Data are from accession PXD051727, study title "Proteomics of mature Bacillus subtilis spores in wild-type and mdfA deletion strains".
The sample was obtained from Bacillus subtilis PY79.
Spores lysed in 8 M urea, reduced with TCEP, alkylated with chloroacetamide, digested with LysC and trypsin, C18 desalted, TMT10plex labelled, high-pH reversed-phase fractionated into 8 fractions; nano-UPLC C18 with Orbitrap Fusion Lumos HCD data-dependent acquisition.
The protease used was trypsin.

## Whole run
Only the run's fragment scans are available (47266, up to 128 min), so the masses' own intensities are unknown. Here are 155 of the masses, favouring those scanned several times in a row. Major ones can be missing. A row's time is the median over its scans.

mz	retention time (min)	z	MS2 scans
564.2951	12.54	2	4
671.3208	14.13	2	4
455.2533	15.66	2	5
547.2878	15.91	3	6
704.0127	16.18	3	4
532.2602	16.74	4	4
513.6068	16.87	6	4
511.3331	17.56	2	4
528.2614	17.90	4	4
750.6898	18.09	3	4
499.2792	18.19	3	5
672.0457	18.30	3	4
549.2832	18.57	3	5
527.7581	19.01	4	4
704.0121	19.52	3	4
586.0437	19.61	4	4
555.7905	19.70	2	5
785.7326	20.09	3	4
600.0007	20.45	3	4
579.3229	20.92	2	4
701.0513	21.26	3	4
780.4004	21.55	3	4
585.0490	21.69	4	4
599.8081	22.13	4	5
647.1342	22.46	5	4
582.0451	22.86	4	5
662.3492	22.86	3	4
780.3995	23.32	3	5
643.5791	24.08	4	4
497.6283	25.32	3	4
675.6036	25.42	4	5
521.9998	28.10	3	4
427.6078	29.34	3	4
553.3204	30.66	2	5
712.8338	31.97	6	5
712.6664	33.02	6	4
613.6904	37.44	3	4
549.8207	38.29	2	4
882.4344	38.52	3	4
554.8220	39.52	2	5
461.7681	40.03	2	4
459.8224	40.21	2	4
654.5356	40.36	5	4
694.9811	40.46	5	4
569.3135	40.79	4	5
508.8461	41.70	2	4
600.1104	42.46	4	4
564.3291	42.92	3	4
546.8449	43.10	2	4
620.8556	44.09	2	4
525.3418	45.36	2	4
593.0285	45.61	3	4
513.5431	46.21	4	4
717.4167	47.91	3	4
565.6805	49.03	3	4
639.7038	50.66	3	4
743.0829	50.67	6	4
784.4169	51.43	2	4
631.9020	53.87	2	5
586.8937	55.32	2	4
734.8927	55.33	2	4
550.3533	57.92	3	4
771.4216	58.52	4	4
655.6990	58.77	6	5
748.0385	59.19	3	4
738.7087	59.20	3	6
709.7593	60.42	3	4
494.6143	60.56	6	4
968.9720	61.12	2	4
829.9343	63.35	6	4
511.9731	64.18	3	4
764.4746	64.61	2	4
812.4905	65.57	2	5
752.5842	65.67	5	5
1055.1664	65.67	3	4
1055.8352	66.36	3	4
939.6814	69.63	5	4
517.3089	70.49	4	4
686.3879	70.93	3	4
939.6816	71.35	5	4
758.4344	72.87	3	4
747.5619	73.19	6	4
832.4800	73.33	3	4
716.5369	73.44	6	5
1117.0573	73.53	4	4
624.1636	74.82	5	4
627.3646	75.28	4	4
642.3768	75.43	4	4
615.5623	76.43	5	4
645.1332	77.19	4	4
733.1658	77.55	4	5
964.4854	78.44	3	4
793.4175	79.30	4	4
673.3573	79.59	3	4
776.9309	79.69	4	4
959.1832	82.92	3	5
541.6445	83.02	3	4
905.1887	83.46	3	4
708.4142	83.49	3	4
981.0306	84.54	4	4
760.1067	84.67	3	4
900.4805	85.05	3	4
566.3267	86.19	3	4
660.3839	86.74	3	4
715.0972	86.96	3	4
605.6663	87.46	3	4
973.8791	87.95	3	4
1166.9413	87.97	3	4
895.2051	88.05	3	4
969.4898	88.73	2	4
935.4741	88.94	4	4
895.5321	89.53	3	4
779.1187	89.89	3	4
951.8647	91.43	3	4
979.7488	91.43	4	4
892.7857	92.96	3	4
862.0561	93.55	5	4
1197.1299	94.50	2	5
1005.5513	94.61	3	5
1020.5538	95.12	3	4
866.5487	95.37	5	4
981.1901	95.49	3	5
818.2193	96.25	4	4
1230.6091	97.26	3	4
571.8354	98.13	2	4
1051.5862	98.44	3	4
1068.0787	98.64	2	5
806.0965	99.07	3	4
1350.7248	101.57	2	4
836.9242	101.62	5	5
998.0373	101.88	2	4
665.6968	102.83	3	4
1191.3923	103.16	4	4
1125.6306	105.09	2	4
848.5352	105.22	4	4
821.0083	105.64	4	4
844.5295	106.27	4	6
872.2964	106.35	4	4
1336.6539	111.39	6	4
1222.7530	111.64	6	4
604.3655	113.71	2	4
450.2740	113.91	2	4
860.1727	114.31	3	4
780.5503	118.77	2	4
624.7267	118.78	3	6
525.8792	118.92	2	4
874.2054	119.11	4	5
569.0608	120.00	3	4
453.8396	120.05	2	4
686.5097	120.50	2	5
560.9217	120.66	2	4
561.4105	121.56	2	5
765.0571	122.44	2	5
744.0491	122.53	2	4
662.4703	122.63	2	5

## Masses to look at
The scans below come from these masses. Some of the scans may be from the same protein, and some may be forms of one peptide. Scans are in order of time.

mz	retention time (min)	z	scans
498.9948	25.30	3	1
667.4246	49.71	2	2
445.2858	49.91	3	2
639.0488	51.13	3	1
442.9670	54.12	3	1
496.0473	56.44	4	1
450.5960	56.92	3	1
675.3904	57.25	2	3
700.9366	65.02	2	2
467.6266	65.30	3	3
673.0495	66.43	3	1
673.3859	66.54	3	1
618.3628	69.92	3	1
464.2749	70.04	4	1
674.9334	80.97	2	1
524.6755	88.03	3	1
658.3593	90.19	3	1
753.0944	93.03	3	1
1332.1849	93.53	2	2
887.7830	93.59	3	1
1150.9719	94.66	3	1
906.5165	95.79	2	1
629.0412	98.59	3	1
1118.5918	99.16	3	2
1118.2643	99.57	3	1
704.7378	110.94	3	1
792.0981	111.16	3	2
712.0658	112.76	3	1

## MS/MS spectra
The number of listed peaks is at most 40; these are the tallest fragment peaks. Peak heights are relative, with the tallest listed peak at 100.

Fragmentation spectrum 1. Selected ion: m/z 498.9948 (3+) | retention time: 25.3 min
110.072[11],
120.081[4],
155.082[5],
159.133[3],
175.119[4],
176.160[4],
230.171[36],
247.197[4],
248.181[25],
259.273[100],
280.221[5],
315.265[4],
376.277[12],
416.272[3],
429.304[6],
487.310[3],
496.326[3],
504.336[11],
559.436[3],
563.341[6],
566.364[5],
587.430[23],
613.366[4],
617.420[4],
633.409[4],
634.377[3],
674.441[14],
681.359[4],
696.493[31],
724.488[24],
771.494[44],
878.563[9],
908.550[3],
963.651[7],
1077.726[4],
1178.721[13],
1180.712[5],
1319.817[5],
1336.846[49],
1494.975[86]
Sequences that fit:
#1 (tmt)-K(tmt)HPGIQK(tmt) (confidence 0.99)
Fragment assignments: 1494.98 [precursor], 771.49 [y5], 230.17 [cleaved tag], 696.49 [a2], 724.49 [b2], 587.43 [b1], 674.44 [y4], 376.28 [y1], 110.07 [imm. H], 504.34 [y2], 878.56 [b4], 617.42 [y3], 559.44 [a1], 908.55 [y6], 496.33 [b5++], 487.31 [y2-NH3]

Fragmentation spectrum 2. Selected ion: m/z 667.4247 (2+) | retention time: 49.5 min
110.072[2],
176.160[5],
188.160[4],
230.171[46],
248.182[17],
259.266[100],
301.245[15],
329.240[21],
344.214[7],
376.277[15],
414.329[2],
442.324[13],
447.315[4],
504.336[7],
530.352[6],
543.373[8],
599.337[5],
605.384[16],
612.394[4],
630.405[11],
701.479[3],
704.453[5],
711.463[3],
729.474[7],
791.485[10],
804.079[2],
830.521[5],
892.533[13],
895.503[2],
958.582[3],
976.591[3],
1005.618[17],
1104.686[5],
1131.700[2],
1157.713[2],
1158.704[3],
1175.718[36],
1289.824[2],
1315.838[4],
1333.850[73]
Sequences that fit:
#1 (tmt)-VLTSVTQK(tmt) (confidence 0.99)
Fragment assignments: 1333.85 [precursor], 230.17 [cleaved tag], 329.24 [b1], 1005.62 [y7], 605.38 [y3], 301.25 [a1], 376.28 [y1], 892.53 [y6], 442.32 [b2], 630.41 [b4], 791.49 [y5], 543.37 [b3], 504.34 [y2], 344.21 [y4-NH3++], 729.47 [b5], 830.52 [b6], 704.45 [y4], 612.39 [b4-H2O], 701.48 [a5], 711.46 [b5-H2O], 958.58 [b7], 414.33 [a2]

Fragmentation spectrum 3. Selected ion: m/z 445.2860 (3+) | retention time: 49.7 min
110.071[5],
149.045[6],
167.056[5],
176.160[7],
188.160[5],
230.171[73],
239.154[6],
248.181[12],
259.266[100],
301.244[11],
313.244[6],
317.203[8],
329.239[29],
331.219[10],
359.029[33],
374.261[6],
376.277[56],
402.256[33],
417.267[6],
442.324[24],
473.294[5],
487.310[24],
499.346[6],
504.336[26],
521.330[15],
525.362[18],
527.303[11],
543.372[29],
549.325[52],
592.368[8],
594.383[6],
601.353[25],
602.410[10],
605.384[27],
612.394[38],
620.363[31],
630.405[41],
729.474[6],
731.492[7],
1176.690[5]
Same neutral mass as scan 2, in a different charge state and at about the same time. Recurring here: that scan's b1, b2, b3, b4, b5, y1, y2 and y3.
Sequences that fit:
#1 (tmt)-VLTSVTQK(tmt) (confidence 0.99)
Fragment assignments: 230.17 [cleaved tag], 376.28 [y1], 630.41 [b4], 612.39 [b4-H2O], 329.24 [b1], 543.37 [b3], 605.38 [y3], 504.34 [y2], 442.32 [b2], 487.31 [y2-NH3], 525.36 [b3-H2O], 301.24 [a1], 602.41 [a4], 729.47 [b5]

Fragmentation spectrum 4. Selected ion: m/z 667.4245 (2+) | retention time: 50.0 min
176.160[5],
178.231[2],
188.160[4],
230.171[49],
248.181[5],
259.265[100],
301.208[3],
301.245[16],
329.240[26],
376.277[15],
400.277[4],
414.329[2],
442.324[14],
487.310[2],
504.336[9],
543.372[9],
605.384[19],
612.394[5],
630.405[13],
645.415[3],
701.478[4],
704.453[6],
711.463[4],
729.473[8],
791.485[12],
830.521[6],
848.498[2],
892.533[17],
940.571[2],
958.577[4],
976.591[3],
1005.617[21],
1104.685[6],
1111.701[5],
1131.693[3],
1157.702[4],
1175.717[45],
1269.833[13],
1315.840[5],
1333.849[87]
The same precursor as scan 2. Recurring here: scan 2's b7, y1, y2, y3, y4, y5, y6 and y7.
Sequences that fit:
#1 (tmt)-VLTSVTQK(tmt) (confidence 0.99)
Fragment assignments: 1333.85 [precursor], 230.17 [cleaved tag], 329.24 [b1], 1005.62 [y7], 605.38 [y3], 892.53 [y6], 301.25 [a1], 376.28 [y1], 442.32 [b2], 630.41 [b4], 791.49 [y5], 504.34 [y2], 543.37 [b3], 729.47 [b5], 830.52 [b6], 704.45 [y4], 612.39 [b4-H2O], 711.46 [b5-H2O], 958.58 [b7], 701.48 [a5], 414.33 [a2], 940.57 [b7-H2O], 487.31 [y2-NH3]

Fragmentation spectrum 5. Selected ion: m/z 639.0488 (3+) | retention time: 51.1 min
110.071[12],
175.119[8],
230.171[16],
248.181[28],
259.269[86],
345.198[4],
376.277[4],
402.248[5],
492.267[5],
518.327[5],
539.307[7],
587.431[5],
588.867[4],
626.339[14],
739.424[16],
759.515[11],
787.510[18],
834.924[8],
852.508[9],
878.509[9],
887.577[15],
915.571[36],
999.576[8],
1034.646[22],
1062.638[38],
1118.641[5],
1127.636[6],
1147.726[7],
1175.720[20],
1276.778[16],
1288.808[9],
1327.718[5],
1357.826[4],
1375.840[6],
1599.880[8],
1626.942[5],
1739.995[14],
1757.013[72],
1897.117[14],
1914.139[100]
Sequences that fit:
#1 (tmt)-K(tmt)AEQFIISHGGLR selected as M+1 (confidence 0.99)
Fragment assignments: 1914.14 [precursor], 1062.64 [b5], 915.57 [b4], 1034.65 [a5], 1175.72 [b6], 787.51 [b3], 739.42 [y7], 230.17 [cleaved tag], 887.58 [a4], 626.34 [y6], 110.07 [imm. H], 759.52 [a3], 852.51 [y8], 1288.81 [b7], 175.12 [y1], 999.58 [y9], 539.31 [y5], 1147.73 [a6], 1375.84 [b8], 1127.64 [y10], 1626.94 [b11], 402.25 [y4], 1327.72 [y12], 587.43 [b1], 1357.83 [b8-H2O]

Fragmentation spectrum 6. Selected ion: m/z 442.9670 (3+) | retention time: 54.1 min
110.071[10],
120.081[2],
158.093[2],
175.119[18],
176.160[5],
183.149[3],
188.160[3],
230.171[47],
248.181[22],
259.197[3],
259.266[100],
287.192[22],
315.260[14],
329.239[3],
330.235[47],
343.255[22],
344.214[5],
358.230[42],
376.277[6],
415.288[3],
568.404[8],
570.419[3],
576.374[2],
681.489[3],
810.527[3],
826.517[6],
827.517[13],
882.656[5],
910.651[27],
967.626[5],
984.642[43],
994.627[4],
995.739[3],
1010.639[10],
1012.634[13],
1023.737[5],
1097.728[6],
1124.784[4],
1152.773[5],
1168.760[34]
Sequences that fit:
#1 (tmt)-LPIK(tmt)IER (confidence 0.95)
Fragment assignments: 230.17 [cleaved tag], 984.64 [y6], 910.65 [b4], 343.26 [b1], 175.12 [y1], 315.26 [a1], 568.40 [PIK(tmt) internal], 1152.77 [b6], 882.66 [a4], 1023.74 [b5], 1124.78 [a6], 681.49 [PIK(tmt)I internal], 810.53 [PIK(tmt)IE internal], 995.74 [a5], 158.09 [y1-NH3]

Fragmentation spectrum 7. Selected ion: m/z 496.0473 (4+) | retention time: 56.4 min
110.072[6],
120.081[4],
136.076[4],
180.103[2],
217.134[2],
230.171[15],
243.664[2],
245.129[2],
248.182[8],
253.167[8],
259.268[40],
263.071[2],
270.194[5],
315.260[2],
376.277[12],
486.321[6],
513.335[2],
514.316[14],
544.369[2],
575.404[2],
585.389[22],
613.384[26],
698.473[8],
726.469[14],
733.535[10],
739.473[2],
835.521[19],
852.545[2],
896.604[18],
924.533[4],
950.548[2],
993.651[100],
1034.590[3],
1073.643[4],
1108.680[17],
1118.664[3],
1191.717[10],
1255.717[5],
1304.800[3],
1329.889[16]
Sequences that fit:
#1 IRPFVLM(ox)DPYK(tmt)K(tmt) (confidence 0.99)
Fragment assignments: 993.65 [y4], 613.38 [b5], 585.39 [a5], 896.60 [y3], 1108.68 [y5], 230.17 [cleaved tag], 514.32 [b4], 726.47 [b6], 376.28 [y1], 1191.72 [y6-CH4SO], 733.54 [y2], 253.17 [b2-NH3], 698.47 [a6], 486.32 [a4], 1255.72 [y6], 270.19 [b2], 136.08 [imm. Y], 120.08 [imm. F], 924.53 [b8-CH4SO], 1304.80 [y7-CH4SO], 245.13 [PF internal], 263.07 [M(ox)D internal], 217.13 [PF-CO internal]

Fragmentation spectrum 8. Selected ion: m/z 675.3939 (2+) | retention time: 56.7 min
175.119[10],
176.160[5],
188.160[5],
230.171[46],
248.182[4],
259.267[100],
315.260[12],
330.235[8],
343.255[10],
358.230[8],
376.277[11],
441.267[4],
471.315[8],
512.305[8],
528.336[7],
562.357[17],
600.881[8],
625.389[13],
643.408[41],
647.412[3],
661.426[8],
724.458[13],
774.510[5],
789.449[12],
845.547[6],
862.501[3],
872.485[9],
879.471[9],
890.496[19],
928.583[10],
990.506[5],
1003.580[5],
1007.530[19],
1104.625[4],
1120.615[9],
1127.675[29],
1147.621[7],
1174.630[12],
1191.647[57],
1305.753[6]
Sequences that fit:
#1 (tmt)-IQGFNTLTAR (confidence 0.90)
Fragment assignments: 230.17 [cleaved tag], 1007.53 [y9], 890.50 [b6], 789.45 [b5], 315.26 [a1], 175.12 [y1], 343.26 [b1], 879.47 [y8], 872.49 [b6-H2O], 471.32 [b2], 528.34 [b3], 990.51 [y9-NH3], 1003.58 [b7], 1104.63 [b8], 862.50 [a6]

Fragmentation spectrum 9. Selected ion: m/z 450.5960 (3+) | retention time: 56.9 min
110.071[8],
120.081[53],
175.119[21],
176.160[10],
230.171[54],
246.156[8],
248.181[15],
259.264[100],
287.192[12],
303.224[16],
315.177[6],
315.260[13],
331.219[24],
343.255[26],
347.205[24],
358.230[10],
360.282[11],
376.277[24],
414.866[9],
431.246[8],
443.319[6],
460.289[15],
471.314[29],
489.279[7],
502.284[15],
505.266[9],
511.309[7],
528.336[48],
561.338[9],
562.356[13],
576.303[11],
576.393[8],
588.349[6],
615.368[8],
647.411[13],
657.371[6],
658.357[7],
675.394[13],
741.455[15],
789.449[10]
Same neutral mass as scan 8, in a different charge state and at about the same time. Recurring here: that scan's b1, b2, b3, b5 and y1.
Sequences that fit:
#1 (tmt)-IQGFNTLTAR (confidence 0.99)
Fragment assignments: 230.17 [cleaved tag], 120.08 [imm. F], 528.34 [b3], 471.31 [b2], 343.26 [b1], 347.21 [y3], 175.12 [y1], 460.29 [y4], 675.39 [precursor++], 315.26 [a1], 789.45 [b5], 561.34 [y5], 246.16 [y2], 511.31 [b3-NH3], 658.36 [y6-NH3], 657.37 [y6-H2O], 443.32 [a2]

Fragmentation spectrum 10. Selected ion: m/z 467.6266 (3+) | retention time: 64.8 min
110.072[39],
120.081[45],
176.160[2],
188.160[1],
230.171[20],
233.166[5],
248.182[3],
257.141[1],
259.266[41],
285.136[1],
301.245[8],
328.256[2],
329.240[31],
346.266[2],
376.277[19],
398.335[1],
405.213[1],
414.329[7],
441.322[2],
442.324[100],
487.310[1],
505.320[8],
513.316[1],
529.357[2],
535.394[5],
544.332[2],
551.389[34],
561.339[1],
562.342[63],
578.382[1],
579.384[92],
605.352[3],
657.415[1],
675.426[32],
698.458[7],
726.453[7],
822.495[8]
Sequences that fit:
#1 (tmt)-VLHFLGEK(tmt) (confidence 0.99)
Fragment assignments: 442.32 [b2], 579.38 [b3], 562.34 [y3], 120.08 [imm. F], 110.07 [imm. H], 551.39 [a3], 675.43 [y4], 329.24 [b1], 230.17 [cleaved tag], 376.28 [y1], 505.32 [y2], 301.25 [a1], 822.50 [y5], 698.46 [a4], 414.33 [a2], 726.45 [b4], 544.33 [y3-H2O], 487.31 [y2-H2O], 657.42 [y4-H2O], 285.14 [HF internal], 257.14 [HF-CO internal]

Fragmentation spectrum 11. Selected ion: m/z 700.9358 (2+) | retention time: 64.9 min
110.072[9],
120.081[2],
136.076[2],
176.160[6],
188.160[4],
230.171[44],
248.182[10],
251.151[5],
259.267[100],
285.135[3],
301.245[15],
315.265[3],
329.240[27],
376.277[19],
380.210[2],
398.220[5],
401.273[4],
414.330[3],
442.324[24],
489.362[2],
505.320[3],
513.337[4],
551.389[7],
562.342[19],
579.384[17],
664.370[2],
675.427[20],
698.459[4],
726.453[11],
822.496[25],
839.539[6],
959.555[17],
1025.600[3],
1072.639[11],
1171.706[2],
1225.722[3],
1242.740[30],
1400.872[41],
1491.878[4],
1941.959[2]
Same neutral mass as scan 10, in a different charge state and at about the same time. Recurring here: that scan's b2, b3, b4, y1, y2, y3, y4 and y5.
Sequences that fit:
#1 (tmt)-VLHFLGEK(tmt) (confidence 0.99)
Fragment assignments: 230.17 [cleaved tag], 1400.87 [precursor], 329.24 [b1], 822.50 [y5], 442.32 [b2], 675.43 [y4], 562.34 [y3], 376.28 [y1], 579.38 [b3], 959.56 [y6], 301.25 [a1], 1072.64 [y7], 726.45 [b4], 110.07 [imm. H], 551.39 [a3], 839.54 [b5], 251.15 [LH internal], 398.22 [LHF internal], 698.46 [a4], 285.14 [HF internal], 1025.60 [b7], 505.32 [y2], 414.33 [a2], 120.08 [imm. F]

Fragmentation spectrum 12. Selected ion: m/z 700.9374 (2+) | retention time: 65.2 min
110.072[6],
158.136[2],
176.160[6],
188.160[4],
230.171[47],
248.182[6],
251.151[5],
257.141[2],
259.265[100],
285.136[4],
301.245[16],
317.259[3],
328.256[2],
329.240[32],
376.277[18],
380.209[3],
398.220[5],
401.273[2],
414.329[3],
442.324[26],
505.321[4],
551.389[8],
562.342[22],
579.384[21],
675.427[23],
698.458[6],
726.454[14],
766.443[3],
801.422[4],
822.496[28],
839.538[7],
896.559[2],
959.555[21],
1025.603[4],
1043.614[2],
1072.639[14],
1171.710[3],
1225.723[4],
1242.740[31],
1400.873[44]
The same neutral mass as scan 10, at another charge and at about the same time. Shared peaks include that scan's b2, b3, b4, y1, y2, y3, y4 and y5.
Sequences that fit:
#1 (tmt)-VLHFLGEK(tmt) (confidence 0.99)
Fragment assignments: 230.17 [cleaved tag], 1400.87 [precursor], 329.24 [b1], 822.50 [y5], 442.32 [b2], 675.43 [y4], 562.34 [y3], 579.38 [b3], 959.56 [y6], 376.28 [y1], 301.25 [a1], 726.45 [b4], 1072.64 [y7], 551.39 [a3], 839.54 [b5], 698.46 [a4], 110.07 [imm. H], 398.22 [LHF internal], 251.15 [LH internal], 1025.60 [b7], 505.32 [y2], 285.14 [HF internal], 414.33 [a2], 257.14 [HF-CO internal], 896.56 [b6]

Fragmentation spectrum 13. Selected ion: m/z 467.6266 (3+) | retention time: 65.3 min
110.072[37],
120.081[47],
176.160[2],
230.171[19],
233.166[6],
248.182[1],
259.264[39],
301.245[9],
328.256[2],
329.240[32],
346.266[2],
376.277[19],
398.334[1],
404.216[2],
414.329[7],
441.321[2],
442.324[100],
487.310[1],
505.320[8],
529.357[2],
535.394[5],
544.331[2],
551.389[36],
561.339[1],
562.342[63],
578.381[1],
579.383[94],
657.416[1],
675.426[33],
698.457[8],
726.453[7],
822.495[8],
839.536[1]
The same precursor as scan 10. Recurring here: that scan's b2, b3, b4, y1, y2, y3, y4 and y5.
Sequences that fit:
#1 (tmt)-VLHFLGEK(tmt) (confidence 0.99)
Fragment assignments: 442.32 [b2], 579.38 [b3], 562.34 [y3], 120.08 [imm. F], 110.07 [imm. H], 551.39 [a3], 675.43 [y4], 329.24 [b1], 230.17 [cleaved tag], 376.28 [y1], 301.25 [a1], 505.32 [y2], 822.50 [y5], 698.46 [a4], 414.33 [a2], 726.45 [b4], 544.33 [y3-H2O], 487.31 [y2-H2O], 657.42 [y4-H2O], 839.54 [b5]

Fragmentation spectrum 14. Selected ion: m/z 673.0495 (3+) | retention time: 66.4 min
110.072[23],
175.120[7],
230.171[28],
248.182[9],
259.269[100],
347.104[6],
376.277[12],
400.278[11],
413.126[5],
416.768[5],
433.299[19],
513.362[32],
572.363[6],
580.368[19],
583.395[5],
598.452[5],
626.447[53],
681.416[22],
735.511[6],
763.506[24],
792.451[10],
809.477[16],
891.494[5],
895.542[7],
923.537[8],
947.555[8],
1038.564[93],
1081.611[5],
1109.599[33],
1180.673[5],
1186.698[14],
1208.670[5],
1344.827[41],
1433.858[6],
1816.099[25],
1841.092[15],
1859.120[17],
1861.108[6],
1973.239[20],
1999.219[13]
Sequences that fit:
#1 (tmt)-GILLHC(cam)DAVQTFGK(tmt) (confidence 0.99)
Fragment assignments: 1038.56 [b7], 626.45 [b4], 1109.60 [b8], 513.36 [b3], 230.17 [cleaved tag], 763.51 [b5], 110.07 [imm. H], 681.42 [y4], 433.30 [y2], 580.37 [y3], 809.48 [y5], 376.28 [y1], 400.28 [b2], 792.45 [y5-NH3], 923.54 [b6], 895.54 [a6], 735.51 [a5], 347.10 [C(cam)DA internal], 1081.61 [a8], 1208.67 [b9], 598.45 [a4], 413.13 [HC(cam)D internal], 1180.67 [a9]

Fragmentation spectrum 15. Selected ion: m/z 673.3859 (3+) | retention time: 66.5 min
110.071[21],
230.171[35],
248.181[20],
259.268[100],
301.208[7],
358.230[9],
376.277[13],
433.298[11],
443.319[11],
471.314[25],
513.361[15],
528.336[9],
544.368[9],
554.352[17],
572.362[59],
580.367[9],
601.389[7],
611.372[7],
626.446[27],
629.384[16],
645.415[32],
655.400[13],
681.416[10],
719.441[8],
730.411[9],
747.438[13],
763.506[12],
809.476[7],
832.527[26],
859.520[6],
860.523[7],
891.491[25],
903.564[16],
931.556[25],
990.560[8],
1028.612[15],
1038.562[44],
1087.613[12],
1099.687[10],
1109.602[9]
Sequences that fit:
#1 (tmt)-GILLHC(cam)DAVQTFGK(tmt) selected as M+1 (confidence 0.99)
Fragment assignments: 1038.56 [b7], 230.17 [cleaved tag], 626.45 [b4], 110.07 [imm. H], 513.36 [b3], 376.28 [y1], 763.51 [b5], 433.30 [y2], 681.42 [y4], 580.37 [y3], 1109.60 [b8], 809.48 [y5]

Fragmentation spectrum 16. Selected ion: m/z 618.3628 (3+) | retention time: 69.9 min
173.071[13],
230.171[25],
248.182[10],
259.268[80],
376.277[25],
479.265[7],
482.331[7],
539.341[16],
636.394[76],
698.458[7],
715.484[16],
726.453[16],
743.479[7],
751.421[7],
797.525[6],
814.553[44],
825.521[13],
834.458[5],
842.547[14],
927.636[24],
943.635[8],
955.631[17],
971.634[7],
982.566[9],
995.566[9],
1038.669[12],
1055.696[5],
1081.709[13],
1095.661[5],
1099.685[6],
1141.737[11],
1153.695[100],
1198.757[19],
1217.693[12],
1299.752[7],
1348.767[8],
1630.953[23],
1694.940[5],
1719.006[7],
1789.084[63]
Sequences that fit:
#1 (tmt)-IRPFVLM(ox)DPYK(tmt) (confidence 0.99)
Fragment assignments: 1153.70 [b8-CH4SO], 636.39 [y3], 814.55 [a5], 376.28 [y1], 230.17 [cleaved tag], 927.64 [a6], 955.63 [b6], 715.48 [a4], 539.34 [y2], 726.45 [b4-NH3], 842.55 [b5], 825.52 [b5-NH3], 1217.69 [b8], 1038.67 [b7-CH4SO], 482.33 [b2-NH3], 743.48 [b4], 751.42 [y4], 834.46 [y5-CH4SO]

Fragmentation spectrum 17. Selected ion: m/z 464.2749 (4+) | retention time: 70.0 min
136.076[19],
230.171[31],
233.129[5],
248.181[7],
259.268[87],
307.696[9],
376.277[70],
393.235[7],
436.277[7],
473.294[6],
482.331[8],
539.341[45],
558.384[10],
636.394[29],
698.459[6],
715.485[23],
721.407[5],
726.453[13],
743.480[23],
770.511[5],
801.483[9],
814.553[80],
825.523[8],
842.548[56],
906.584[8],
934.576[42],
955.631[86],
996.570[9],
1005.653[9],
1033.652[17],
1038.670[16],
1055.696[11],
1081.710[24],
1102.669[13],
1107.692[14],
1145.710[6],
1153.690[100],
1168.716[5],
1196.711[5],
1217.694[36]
Sequences that fit:
#1 (tmt)-IRPFVLM(ox)DPYK(tmt) selected as M+1 (confidence 0.99)
Fragment assignments: 955.63 [b6], 814.55 [a5], 376.28 [y1], 842.55 [b5], 539.34 [y2], 1217.69 [b8], 230.17 [cleaved tag], 636.39 [y3], 743.48 [b4], 715.49 [a4], 136.08 [imm. Y], 1038.67 [b7-CH4SO], 1102.67 [b7], 726.45 [b4-NH3], 482.33 [b2-NH3], 825.52 [b5-NH3]

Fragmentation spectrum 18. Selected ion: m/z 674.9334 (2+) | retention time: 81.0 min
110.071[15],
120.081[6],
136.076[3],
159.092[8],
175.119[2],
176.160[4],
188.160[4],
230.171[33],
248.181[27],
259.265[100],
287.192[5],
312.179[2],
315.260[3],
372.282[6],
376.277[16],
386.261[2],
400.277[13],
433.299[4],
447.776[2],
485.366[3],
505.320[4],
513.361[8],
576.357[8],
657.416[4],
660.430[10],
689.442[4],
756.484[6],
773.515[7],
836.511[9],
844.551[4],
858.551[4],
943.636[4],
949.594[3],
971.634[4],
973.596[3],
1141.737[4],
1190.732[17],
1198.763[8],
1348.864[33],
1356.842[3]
Sequences that fit:
#1 (tmt)-GLIFLAEK(tmt) (confidence 0.99)
Fragment assignments: 230.17 [cleaved tag], 1348.86 [precursor], 376.28 [y1], 400.28 [b2], 660.43 [b4], 836.51 [y5], 513.36 [b3], 576.36 [y3], 773.52 [b5], 120.08 [imm. F], 372.28 [a2], 287.19 [b1], 844.55 [b6], 505.32 [y2], 689.44 [y4], 485.37 [a3], 949.59 [y6], 973.60 [b7]

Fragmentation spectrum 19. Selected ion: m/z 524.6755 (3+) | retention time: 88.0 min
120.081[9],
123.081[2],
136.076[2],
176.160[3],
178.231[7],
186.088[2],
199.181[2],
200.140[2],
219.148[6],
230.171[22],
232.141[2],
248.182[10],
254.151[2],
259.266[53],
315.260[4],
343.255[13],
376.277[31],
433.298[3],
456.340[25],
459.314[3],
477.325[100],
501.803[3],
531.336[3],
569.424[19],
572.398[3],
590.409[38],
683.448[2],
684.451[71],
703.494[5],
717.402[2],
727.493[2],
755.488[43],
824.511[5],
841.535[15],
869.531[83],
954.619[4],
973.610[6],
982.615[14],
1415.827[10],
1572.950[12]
Sequences that fit:
#1 (tmt)-ILLDANLITK(tmt) (confidence 0.99)
Fragment assignments: 477.33 [y2], 869.53 [b6], 684.45 [b4], 755.49 [b5], 590.41 [y3], 376.28 [y1], 456.34 [b2], 230.17 [cleaved tag], 569.42 [b3], 841.54 [a6], 982.62 [b7], 343.26 [b1], 703.49 [y4], 315.26 [a1], 954.62 [a7], 459.31 [y2-H2O], 572.40 [y3-H2O], 186.09 [AN internal], 727.49 [a5]

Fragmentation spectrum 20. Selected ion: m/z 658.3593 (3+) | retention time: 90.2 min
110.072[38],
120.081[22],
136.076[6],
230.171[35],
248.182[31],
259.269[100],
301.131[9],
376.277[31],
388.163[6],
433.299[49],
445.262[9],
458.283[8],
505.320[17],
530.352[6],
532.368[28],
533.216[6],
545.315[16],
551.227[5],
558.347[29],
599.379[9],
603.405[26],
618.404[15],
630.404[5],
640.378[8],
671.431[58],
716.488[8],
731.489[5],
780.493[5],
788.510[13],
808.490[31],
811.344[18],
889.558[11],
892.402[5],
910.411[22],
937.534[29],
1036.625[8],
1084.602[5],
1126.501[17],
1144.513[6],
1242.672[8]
Sequences that fit:
#1 YHSYPYVFSLLAVGK(tmt) (confidence 0.99)
Fragment assignments: 433.30 [y2], 110.07 [imm. H], 230.17 [cleaved tag], 376.28 [y1], 532.37 [y3], 603.41 [y4], 120.08 [imm. F], 910.41 [b7], 811.34 [b6], 1126.50 [b9-H2O], 301.13 [b2], 716.49 [y5], 136.08 [imm. Y], 533.22 [b4-H2O], 388.16 [b3], 1144.51 [b9], 892.40 [b7-H2O], 551.23 [b4]

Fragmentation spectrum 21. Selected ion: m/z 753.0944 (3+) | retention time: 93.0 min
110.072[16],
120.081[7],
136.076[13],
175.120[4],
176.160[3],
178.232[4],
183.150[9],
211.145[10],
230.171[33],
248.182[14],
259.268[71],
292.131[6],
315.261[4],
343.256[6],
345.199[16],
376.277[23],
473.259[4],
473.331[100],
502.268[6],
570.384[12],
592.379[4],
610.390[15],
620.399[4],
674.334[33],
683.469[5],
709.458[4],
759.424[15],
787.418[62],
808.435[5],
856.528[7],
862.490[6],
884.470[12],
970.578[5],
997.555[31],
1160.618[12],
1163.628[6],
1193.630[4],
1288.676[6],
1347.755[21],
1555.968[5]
Sequences that fit:
#1 (tmt)-N(deam)QSNLPLYQLFVHPK(tmt) (confidence 0.99)
Fragment assignments: 473.33 [y2], 787.42 [b5], 230.17 [cleaved tag], 674.33 [b4], 997.56 [b7], 376.28 [y1], 345.20 [b1], 110.07 [imm. H], 610.39 [y3], 759.42 [a5], 136.08 [imm. Y], 1160.62 [b8], 884.47 [b6], 211.15 [LP internal], 183.15 [LP-CO internal], 120.08 [imm. F], 856.53 [y5], 502.27 [PLYQ internal], 292.13 [YQ internal], 1288.68 [b9], 709.46 [y4], 473.26 [b2], 592.38 [y3-H2O]

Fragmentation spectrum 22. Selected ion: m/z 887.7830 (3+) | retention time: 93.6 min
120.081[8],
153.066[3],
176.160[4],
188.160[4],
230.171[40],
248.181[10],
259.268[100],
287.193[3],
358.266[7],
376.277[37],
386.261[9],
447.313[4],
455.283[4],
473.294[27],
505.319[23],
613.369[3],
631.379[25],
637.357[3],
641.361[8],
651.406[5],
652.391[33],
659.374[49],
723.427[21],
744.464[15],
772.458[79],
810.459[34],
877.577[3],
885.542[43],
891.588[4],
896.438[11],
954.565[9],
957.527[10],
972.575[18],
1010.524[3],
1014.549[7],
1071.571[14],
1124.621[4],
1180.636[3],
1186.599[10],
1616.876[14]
Sequences that fit:
#1 (tmt)-GVSWLLSM(ox)QNNDGGFSAFEK(tmt) (confidence 0.99)
Fragment assignments: 772.46 [b5], 659.37 [b4], 885.54 [b6], 230.17 [cleaved tag], 376.28 [y1], 810.46 [y5], 652.39 [y3], 473.29 [b3], 631.38 [a4], 505.32 [y2], 723.43 [y4], 972.58 [b7], 744.46 [a5], 1071.57 [y8], 1186.60 [y9], 957.53 [y6], 386.26 [b2], 954.57 [b7-H2O], 641.36 [b4-H2O], 120.08 [imm. F], 358.27 [a2], 1014.55 [y7], 455.28 [b3-H2O], 287.19 [b1]

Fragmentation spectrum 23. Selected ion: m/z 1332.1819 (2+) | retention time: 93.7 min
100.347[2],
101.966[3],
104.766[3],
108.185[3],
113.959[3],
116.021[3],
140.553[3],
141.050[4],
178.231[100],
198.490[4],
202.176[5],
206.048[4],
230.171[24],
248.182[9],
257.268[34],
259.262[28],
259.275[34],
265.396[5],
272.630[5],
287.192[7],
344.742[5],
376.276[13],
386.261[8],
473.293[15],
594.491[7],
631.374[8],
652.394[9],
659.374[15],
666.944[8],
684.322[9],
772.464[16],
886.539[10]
Sequences that fit:
#1 (tmt)-GVSWLLSM(ox)QNNDGGFSAFEK(tmt) selected as M+2 (confidence 0.85)
Fragment assignments: 230.17 [cleaved tag], 772.46 [b5], 659.37 [b4], 473.29 [b3], 376.28 [y1], 652.39 [y3], 631.37 [a4], 386.26 [b2], 287.19 [b1]

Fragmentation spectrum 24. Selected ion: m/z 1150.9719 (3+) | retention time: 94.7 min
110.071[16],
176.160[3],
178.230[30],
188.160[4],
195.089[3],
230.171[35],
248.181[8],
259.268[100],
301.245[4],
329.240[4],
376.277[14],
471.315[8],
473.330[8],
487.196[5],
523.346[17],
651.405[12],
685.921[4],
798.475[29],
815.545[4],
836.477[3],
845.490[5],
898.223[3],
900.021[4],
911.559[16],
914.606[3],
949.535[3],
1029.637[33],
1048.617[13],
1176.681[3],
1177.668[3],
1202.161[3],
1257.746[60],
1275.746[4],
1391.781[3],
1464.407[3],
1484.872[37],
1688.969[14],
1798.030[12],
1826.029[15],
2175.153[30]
Sequences that fit: no peptide assigned

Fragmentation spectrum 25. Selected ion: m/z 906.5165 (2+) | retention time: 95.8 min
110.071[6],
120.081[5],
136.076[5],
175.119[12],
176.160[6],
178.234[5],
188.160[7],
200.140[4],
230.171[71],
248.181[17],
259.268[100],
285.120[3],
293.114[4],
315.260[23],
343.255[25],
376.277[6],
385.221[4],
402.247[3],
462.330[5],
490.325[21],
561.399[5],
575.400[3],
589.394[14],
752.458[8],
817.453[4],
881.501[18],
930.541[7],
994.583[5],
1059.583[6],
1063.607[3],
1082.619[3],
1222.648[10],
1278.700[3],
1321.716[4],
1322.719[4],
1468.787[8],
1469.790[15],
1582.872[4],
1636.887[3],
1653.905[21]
Sequences that fit:
#1 (tmt)-IFVYEISNTINIR selected as M+1 (confidence 0.99)
Fragment assignments: 230.17 [cleaved tag], 343.26 [b1], 315.26 [a1], 490.33 [b2], 881.50 [b5], 1469.79 [y12 13C], 589.39 [b3], 175.12 [y1], 1222.65 [y10], 752.46 [b4], 1468.79 [y12], 930.54 [y8], 1059.58 [y9], 136.08 [imm. Y], 561.40 [a3], 994.58 [b6], 462.33 [a2], 120.08 [imm. F], 1322.72 [y11 13C], 1321.72 [y11], 385.22 [y3-NH3], 817.45 [y7], 293.11 [YE internal], 402.25 [y3], 1278.70 [b9-H2O], 1063.61 [b7-H2O]

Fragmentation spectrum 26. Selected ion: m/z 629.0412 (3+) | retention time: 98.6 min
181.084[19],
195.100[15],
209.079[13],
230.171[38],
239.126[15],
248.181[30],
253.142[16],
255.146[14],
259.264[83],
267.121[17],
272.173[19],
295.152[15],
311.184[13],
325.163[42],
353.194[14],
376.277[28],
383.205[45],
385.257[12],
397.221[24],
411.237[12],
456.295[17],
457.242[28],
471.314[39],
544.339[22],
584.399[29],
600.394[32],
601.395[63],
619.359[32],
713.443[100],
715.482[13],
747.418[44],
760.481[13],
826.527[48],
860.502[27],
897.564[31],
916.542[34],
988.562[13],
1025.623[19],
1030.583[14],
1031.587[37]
Sequences that fit:
#1 (tmt)-LQIELAQLQYALPR (confidence 0.99)
Fragment assignments: 713.44 [b4], 826.53 [b5], 747.42 [y6], 471.31 [b2], 230.17 [cleaved tag], 619.36 [y5], 897.56 [b6], 584.40 [b3], 860.50 [y7], 1025.62 [b7], 272.17 [y2], 456.30 [y4], 255.15 [y2-NH3], 988.56 [y8], 385.26 [y3]

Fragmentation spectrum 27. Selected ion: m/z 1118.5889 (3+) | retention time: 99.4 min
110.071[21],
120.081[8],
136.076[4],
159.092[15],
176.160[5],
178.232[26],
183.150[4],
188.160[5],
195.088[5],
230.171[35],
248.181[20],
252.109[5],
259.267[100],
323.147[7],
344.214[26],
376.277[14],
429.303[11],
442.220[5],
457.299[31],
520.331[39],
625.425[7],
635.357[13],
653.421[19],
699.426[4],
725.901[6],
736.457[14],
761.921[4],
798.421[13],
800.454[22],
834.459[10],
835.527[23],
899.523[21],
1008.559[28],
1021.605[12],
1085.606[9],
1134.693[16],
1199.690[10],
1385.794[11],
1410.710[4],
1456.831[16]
Sequences that fit:
#1 (tmt)-NLPVM(ox)VWIHGGAFYLGAGSEPLYDGSK(tmt) selected as M+1 (confidence 0.90)
Fragment assignments: 520.33 [y3], 230.17 [cleaved tag], 457.30 [b2], 1008.56 [y7], 344.21 [b1], 835.53 [b6-CH4SO], 800.45 [b5], 110.07 [imm. H], 899.52 [b6], 653.42 [b4], 1134.69 [b8-CH4SO], 1456.83 [b12-CH4SO], 159.09 [imm. W], 376.28 [y1], 736.46 [b5-CH4SO], 798.42 [y5], 635.36 [y4], 1021.61 [b7-CH4SO], 429.30 [a2], 1385.79 [b11-CH4SO], 834.46 [b13++], 1085.61 [b7], 120.08 [imm. F], 323.15 [HGGA internal], 625.43 [a4], 252.11 [HGG internal], 195.09 [HG internal], 136.08 [imm. Y]

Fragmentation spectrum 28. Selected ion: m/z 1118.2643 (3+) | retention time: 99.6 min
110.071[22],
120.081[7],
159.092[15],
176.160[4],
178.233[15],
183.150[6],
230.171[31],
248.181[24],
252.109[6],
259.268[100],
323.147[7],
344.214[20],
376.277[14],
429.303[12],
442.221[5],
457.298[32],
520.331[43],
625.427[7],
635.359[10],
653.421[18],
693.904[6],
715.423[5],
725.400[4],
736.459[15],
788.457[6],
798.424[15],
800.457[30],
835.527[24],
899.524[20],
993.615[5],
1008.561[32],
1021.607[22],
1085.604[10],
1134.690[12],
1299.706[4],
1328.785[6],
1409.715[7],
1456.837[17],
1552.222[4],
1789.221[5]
Sequences that fit:
#1 (tmt)-NLPVM(ox)VWIHGGAFYLGAGSEPLYDGSK(tmt) (confidence 0.90)
Fragment assignments: 520.33 [y3], 1008.56 [y7], 457.30 [b2], 230.17 [cleaved tag], 800.46 [b5], 835.53 [b6-CH4SO], 1021.61 [b7-CH4SO], 110.07 [imm. H], 899.52 [b6], 344.21 [b1], 653.42 [b4], 1456.84 [b12-CH4SO], 798.42 [y5], 736.46 [b5-CH4SO], 159.09 [imm. W], 376.28 [y1], 1134.69 [b8-CH4SO], 429.30 [a2], 635.36 [y4], 1085.60 [b7], 323.15 [HGGA internal], 625.43 [a4], 120.08 [imm. F], 1409.72 [y12], 252.11 [HGG internal], 725.40 [b11++]

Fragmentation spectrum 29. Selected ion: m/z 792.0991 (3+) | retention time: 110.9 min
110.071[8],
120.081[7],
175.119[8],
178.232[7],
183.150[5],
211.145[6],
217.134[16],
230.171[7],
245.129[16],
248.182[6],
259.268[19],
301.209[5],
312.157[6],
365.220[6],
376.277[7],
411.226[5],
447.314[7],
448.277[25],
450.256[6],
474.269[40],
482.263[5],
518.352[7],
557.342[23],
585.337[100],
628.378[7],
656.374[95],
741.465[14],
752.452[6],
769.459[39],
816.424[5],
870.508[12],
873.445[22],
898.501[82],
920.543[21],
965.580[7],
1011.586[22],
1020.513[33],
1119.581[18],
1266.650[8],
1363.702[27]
Sequences that fit:
#1 (tmt)-AFHALELPFVFGNLDGLER (confidence 0.99)
Fragment assignments: 585.34 [b3], 656.37 [b4], 898.50 [b6], 474.27 [y4], 769.46 [b5], 1020.51 [y9], 1363.70 [y12], 448.28 [b2], 557.34 [a3], 1011.59 [b7], 873.45 [y8], 1119.58 [y10], 217.13 [PF-CO internal], 245.13 [PF internal], 741.47 [a5], 870.51 [a6], 175.12 [y1], 110.07 [imm. H], 1266.65 [y11], 230.17 [cleaved tag], 628.38 [a4], 120.08 [imm. F], 211.15 [LP internal], 301.21 [b1], 183.15 [LP-CO internal], 816.42 [y7]

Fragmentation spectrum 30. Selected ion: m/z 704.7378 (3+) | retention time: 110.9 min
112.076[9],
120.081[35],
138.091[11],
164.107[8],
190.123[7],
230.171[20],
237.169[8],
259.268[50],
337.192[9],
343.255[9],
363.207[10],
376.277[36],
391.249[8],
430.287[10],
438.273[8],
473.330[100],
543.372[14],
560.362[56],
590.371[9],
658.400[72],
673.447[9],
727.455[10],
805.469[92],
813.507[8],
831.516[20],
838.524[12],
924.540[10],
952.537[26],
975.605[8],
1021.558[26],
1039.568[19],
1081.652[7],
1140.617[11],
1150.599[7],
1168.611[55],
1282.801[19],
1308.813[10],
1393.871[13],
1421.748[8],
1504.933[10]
Sequences that fit:
#1 (tmt)-LSLDFFSELGTLSPK(tmt) (confidence 0.99)
Fragment assignments: 473.33 [y2], 805.47 [b5], 658.40 [b4], 560.36 [y3], 1168.61 [b8], 376.28 [y1], 120.08 [imm. F], 952.54 [b6], 1021.56 [b7-H2O], 831.52 [y6], 230.17 [cleaved tag], 1039.57 [b7], 543.37 [b3], 1140.62 [a8], 924.54 [a6], 430.29 [b2], 673.45 [y4], 343.26 [b1], 237.17 [y2++], 1421.75 [b11-H2O], 813.51 [y6-H2O], 1150.60 [b8-H2O]

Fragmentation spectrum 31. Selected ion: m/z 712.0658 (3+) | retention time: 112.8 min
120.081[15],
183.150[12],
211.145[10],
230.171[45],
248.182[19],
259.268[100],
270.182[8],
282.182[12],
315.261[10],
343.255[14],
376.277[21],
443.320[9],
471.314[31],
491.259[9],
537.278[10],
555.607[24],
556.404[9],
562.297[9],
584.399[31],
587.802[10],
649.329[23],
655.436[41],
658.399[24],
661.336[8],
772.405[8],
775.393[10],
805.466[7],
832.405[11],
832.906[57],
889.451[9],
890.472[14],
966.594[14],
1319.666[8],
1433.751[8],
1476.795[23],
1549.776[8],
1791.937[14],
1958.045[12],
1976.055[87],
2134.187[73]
Sequences that fit: no reliable match

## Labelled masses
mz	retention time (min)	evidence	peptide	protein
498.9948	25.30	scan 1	(tmt)-K(tmt)HPGIQK(tmt)	sqhC
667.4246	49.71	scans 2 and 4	(tmt)-VLTSVTQK(tmt)	hflX
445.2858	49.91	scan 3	(tmt)-VLTSVTQK(tmt)	hflX
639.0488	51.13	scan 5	(tmt)-K(tmt)AEQFIISHGGLR selected as M+1	sqhC
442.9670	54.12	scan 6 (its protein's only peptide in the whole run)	(tmt)-LPIK(tmt)IER	phoR (rests on one peptide)
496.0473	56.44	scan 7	IRPFVLM(ox)DPYK(tmt)K(tmt)	cotH
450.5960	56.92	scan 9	(tmt)-IQGFNTLTAR	cotH
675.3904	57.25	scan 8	(tmt)-IQGFNTLTAR	cotH
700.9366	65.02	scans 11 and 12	(tmt)-VLHFLGEK(tmt)	sqhC
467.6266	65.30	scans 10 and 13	(tmt)-VLHFLGEK(tmt)	sqhC
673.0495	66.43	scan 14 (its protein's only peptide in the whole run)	(tmt)-GILLHC(cam)DAVQTFGK(tmt)	nifS (rests on one peptide)
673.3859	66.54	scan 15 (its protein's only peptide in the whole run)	(tmt)-GILLHC(cam)DAVQTFGK(tmt) selected as M+1	nifS (rests on one peptide)
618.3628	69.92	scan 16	(tmt)-IRPFVLM(ox)DPYK(tmt)	cotH
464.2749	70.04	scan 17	(tmt)-IRPFVLM(ox)DPYK(tmt) selected as M+1	cotH
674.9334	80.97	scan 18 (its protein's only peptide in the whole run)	(tmt)-GLIFLAEK(tmt)	yuxH (rests on one peptide)
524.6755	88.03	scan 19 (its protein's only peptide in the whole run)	(tmt)-ILLDANLITK(tmt)	arsR (rests on one peptide)
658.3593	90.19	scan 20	YHSYPYVFSLLAVGK(tmt)	sqhC
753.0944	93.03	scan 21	(tmt)-N(deam)QSNLPLYQLFVHPK(tmt)	cotH
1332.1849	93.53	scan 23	(tmt)-GVSWLLSM(ox)QNNDGGFSAFEK(tmt) selected as M+2	sqhC
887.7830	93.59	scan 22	(tmt)-GVSWLLSM(ox)QNNDGGFSAFEK(tmt)	sqhC
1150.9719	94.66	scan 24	unknown	-
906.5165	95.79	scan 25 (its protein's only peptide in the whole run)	(tmt)-IFVYEISNTINIR selected as M+1	nrgB (rests on one peptide)
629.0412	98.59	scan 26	(tmt)-LQIELAQLQYALPR	hflX
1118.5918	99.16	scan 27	(tmt)-NLPVM(ox)VWIHGGAFYLGAGSEPLYDGSK(tmt) selected as M+1	pnbA
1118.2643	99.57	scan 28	(tmt)-NLPVM(ox)VWIHGGAFYLGAGSEPLYDGSK(tmt)	pnbA
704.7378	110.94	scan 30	(tmt)-LSLDFFSELGTLSPK(tmt)	cotH
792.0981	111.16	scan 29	(tmt)-AFHALELPFVFGNLDGLER	pnbA
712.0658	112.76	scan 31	unknown	-

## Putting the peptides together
- Scans 1, 5, 10, 11, 12, 13, 20, 22 and 23: 5 peptides of Sporulenol synthase (sqhC, Q796C3). These scans cover residues 113-125, 398-417, 448-455, 509-515 and 605-619 of its 632 residues.
- Scans 2, 3, 4 and 26: 2 peptides of GTPase HflX (hflX, P94478). These scans cover residues 44-51 and 125-138 of its 420 residues.
- Scans 7, 8, 9, 16, 17, 21 and 30: 5 peptides of Inner spore coat protein H (cotH, Q45535). These scans cover residues 3-17, 94-108, 272-281 and 320-331 of its 362 residues.
- Scans 27, 28 and 29: 2 peptides of Para-nitrobenzyl esterase (pnbA, P37967). These scans cover residues 96-122 and 397-415 of its 489 residues.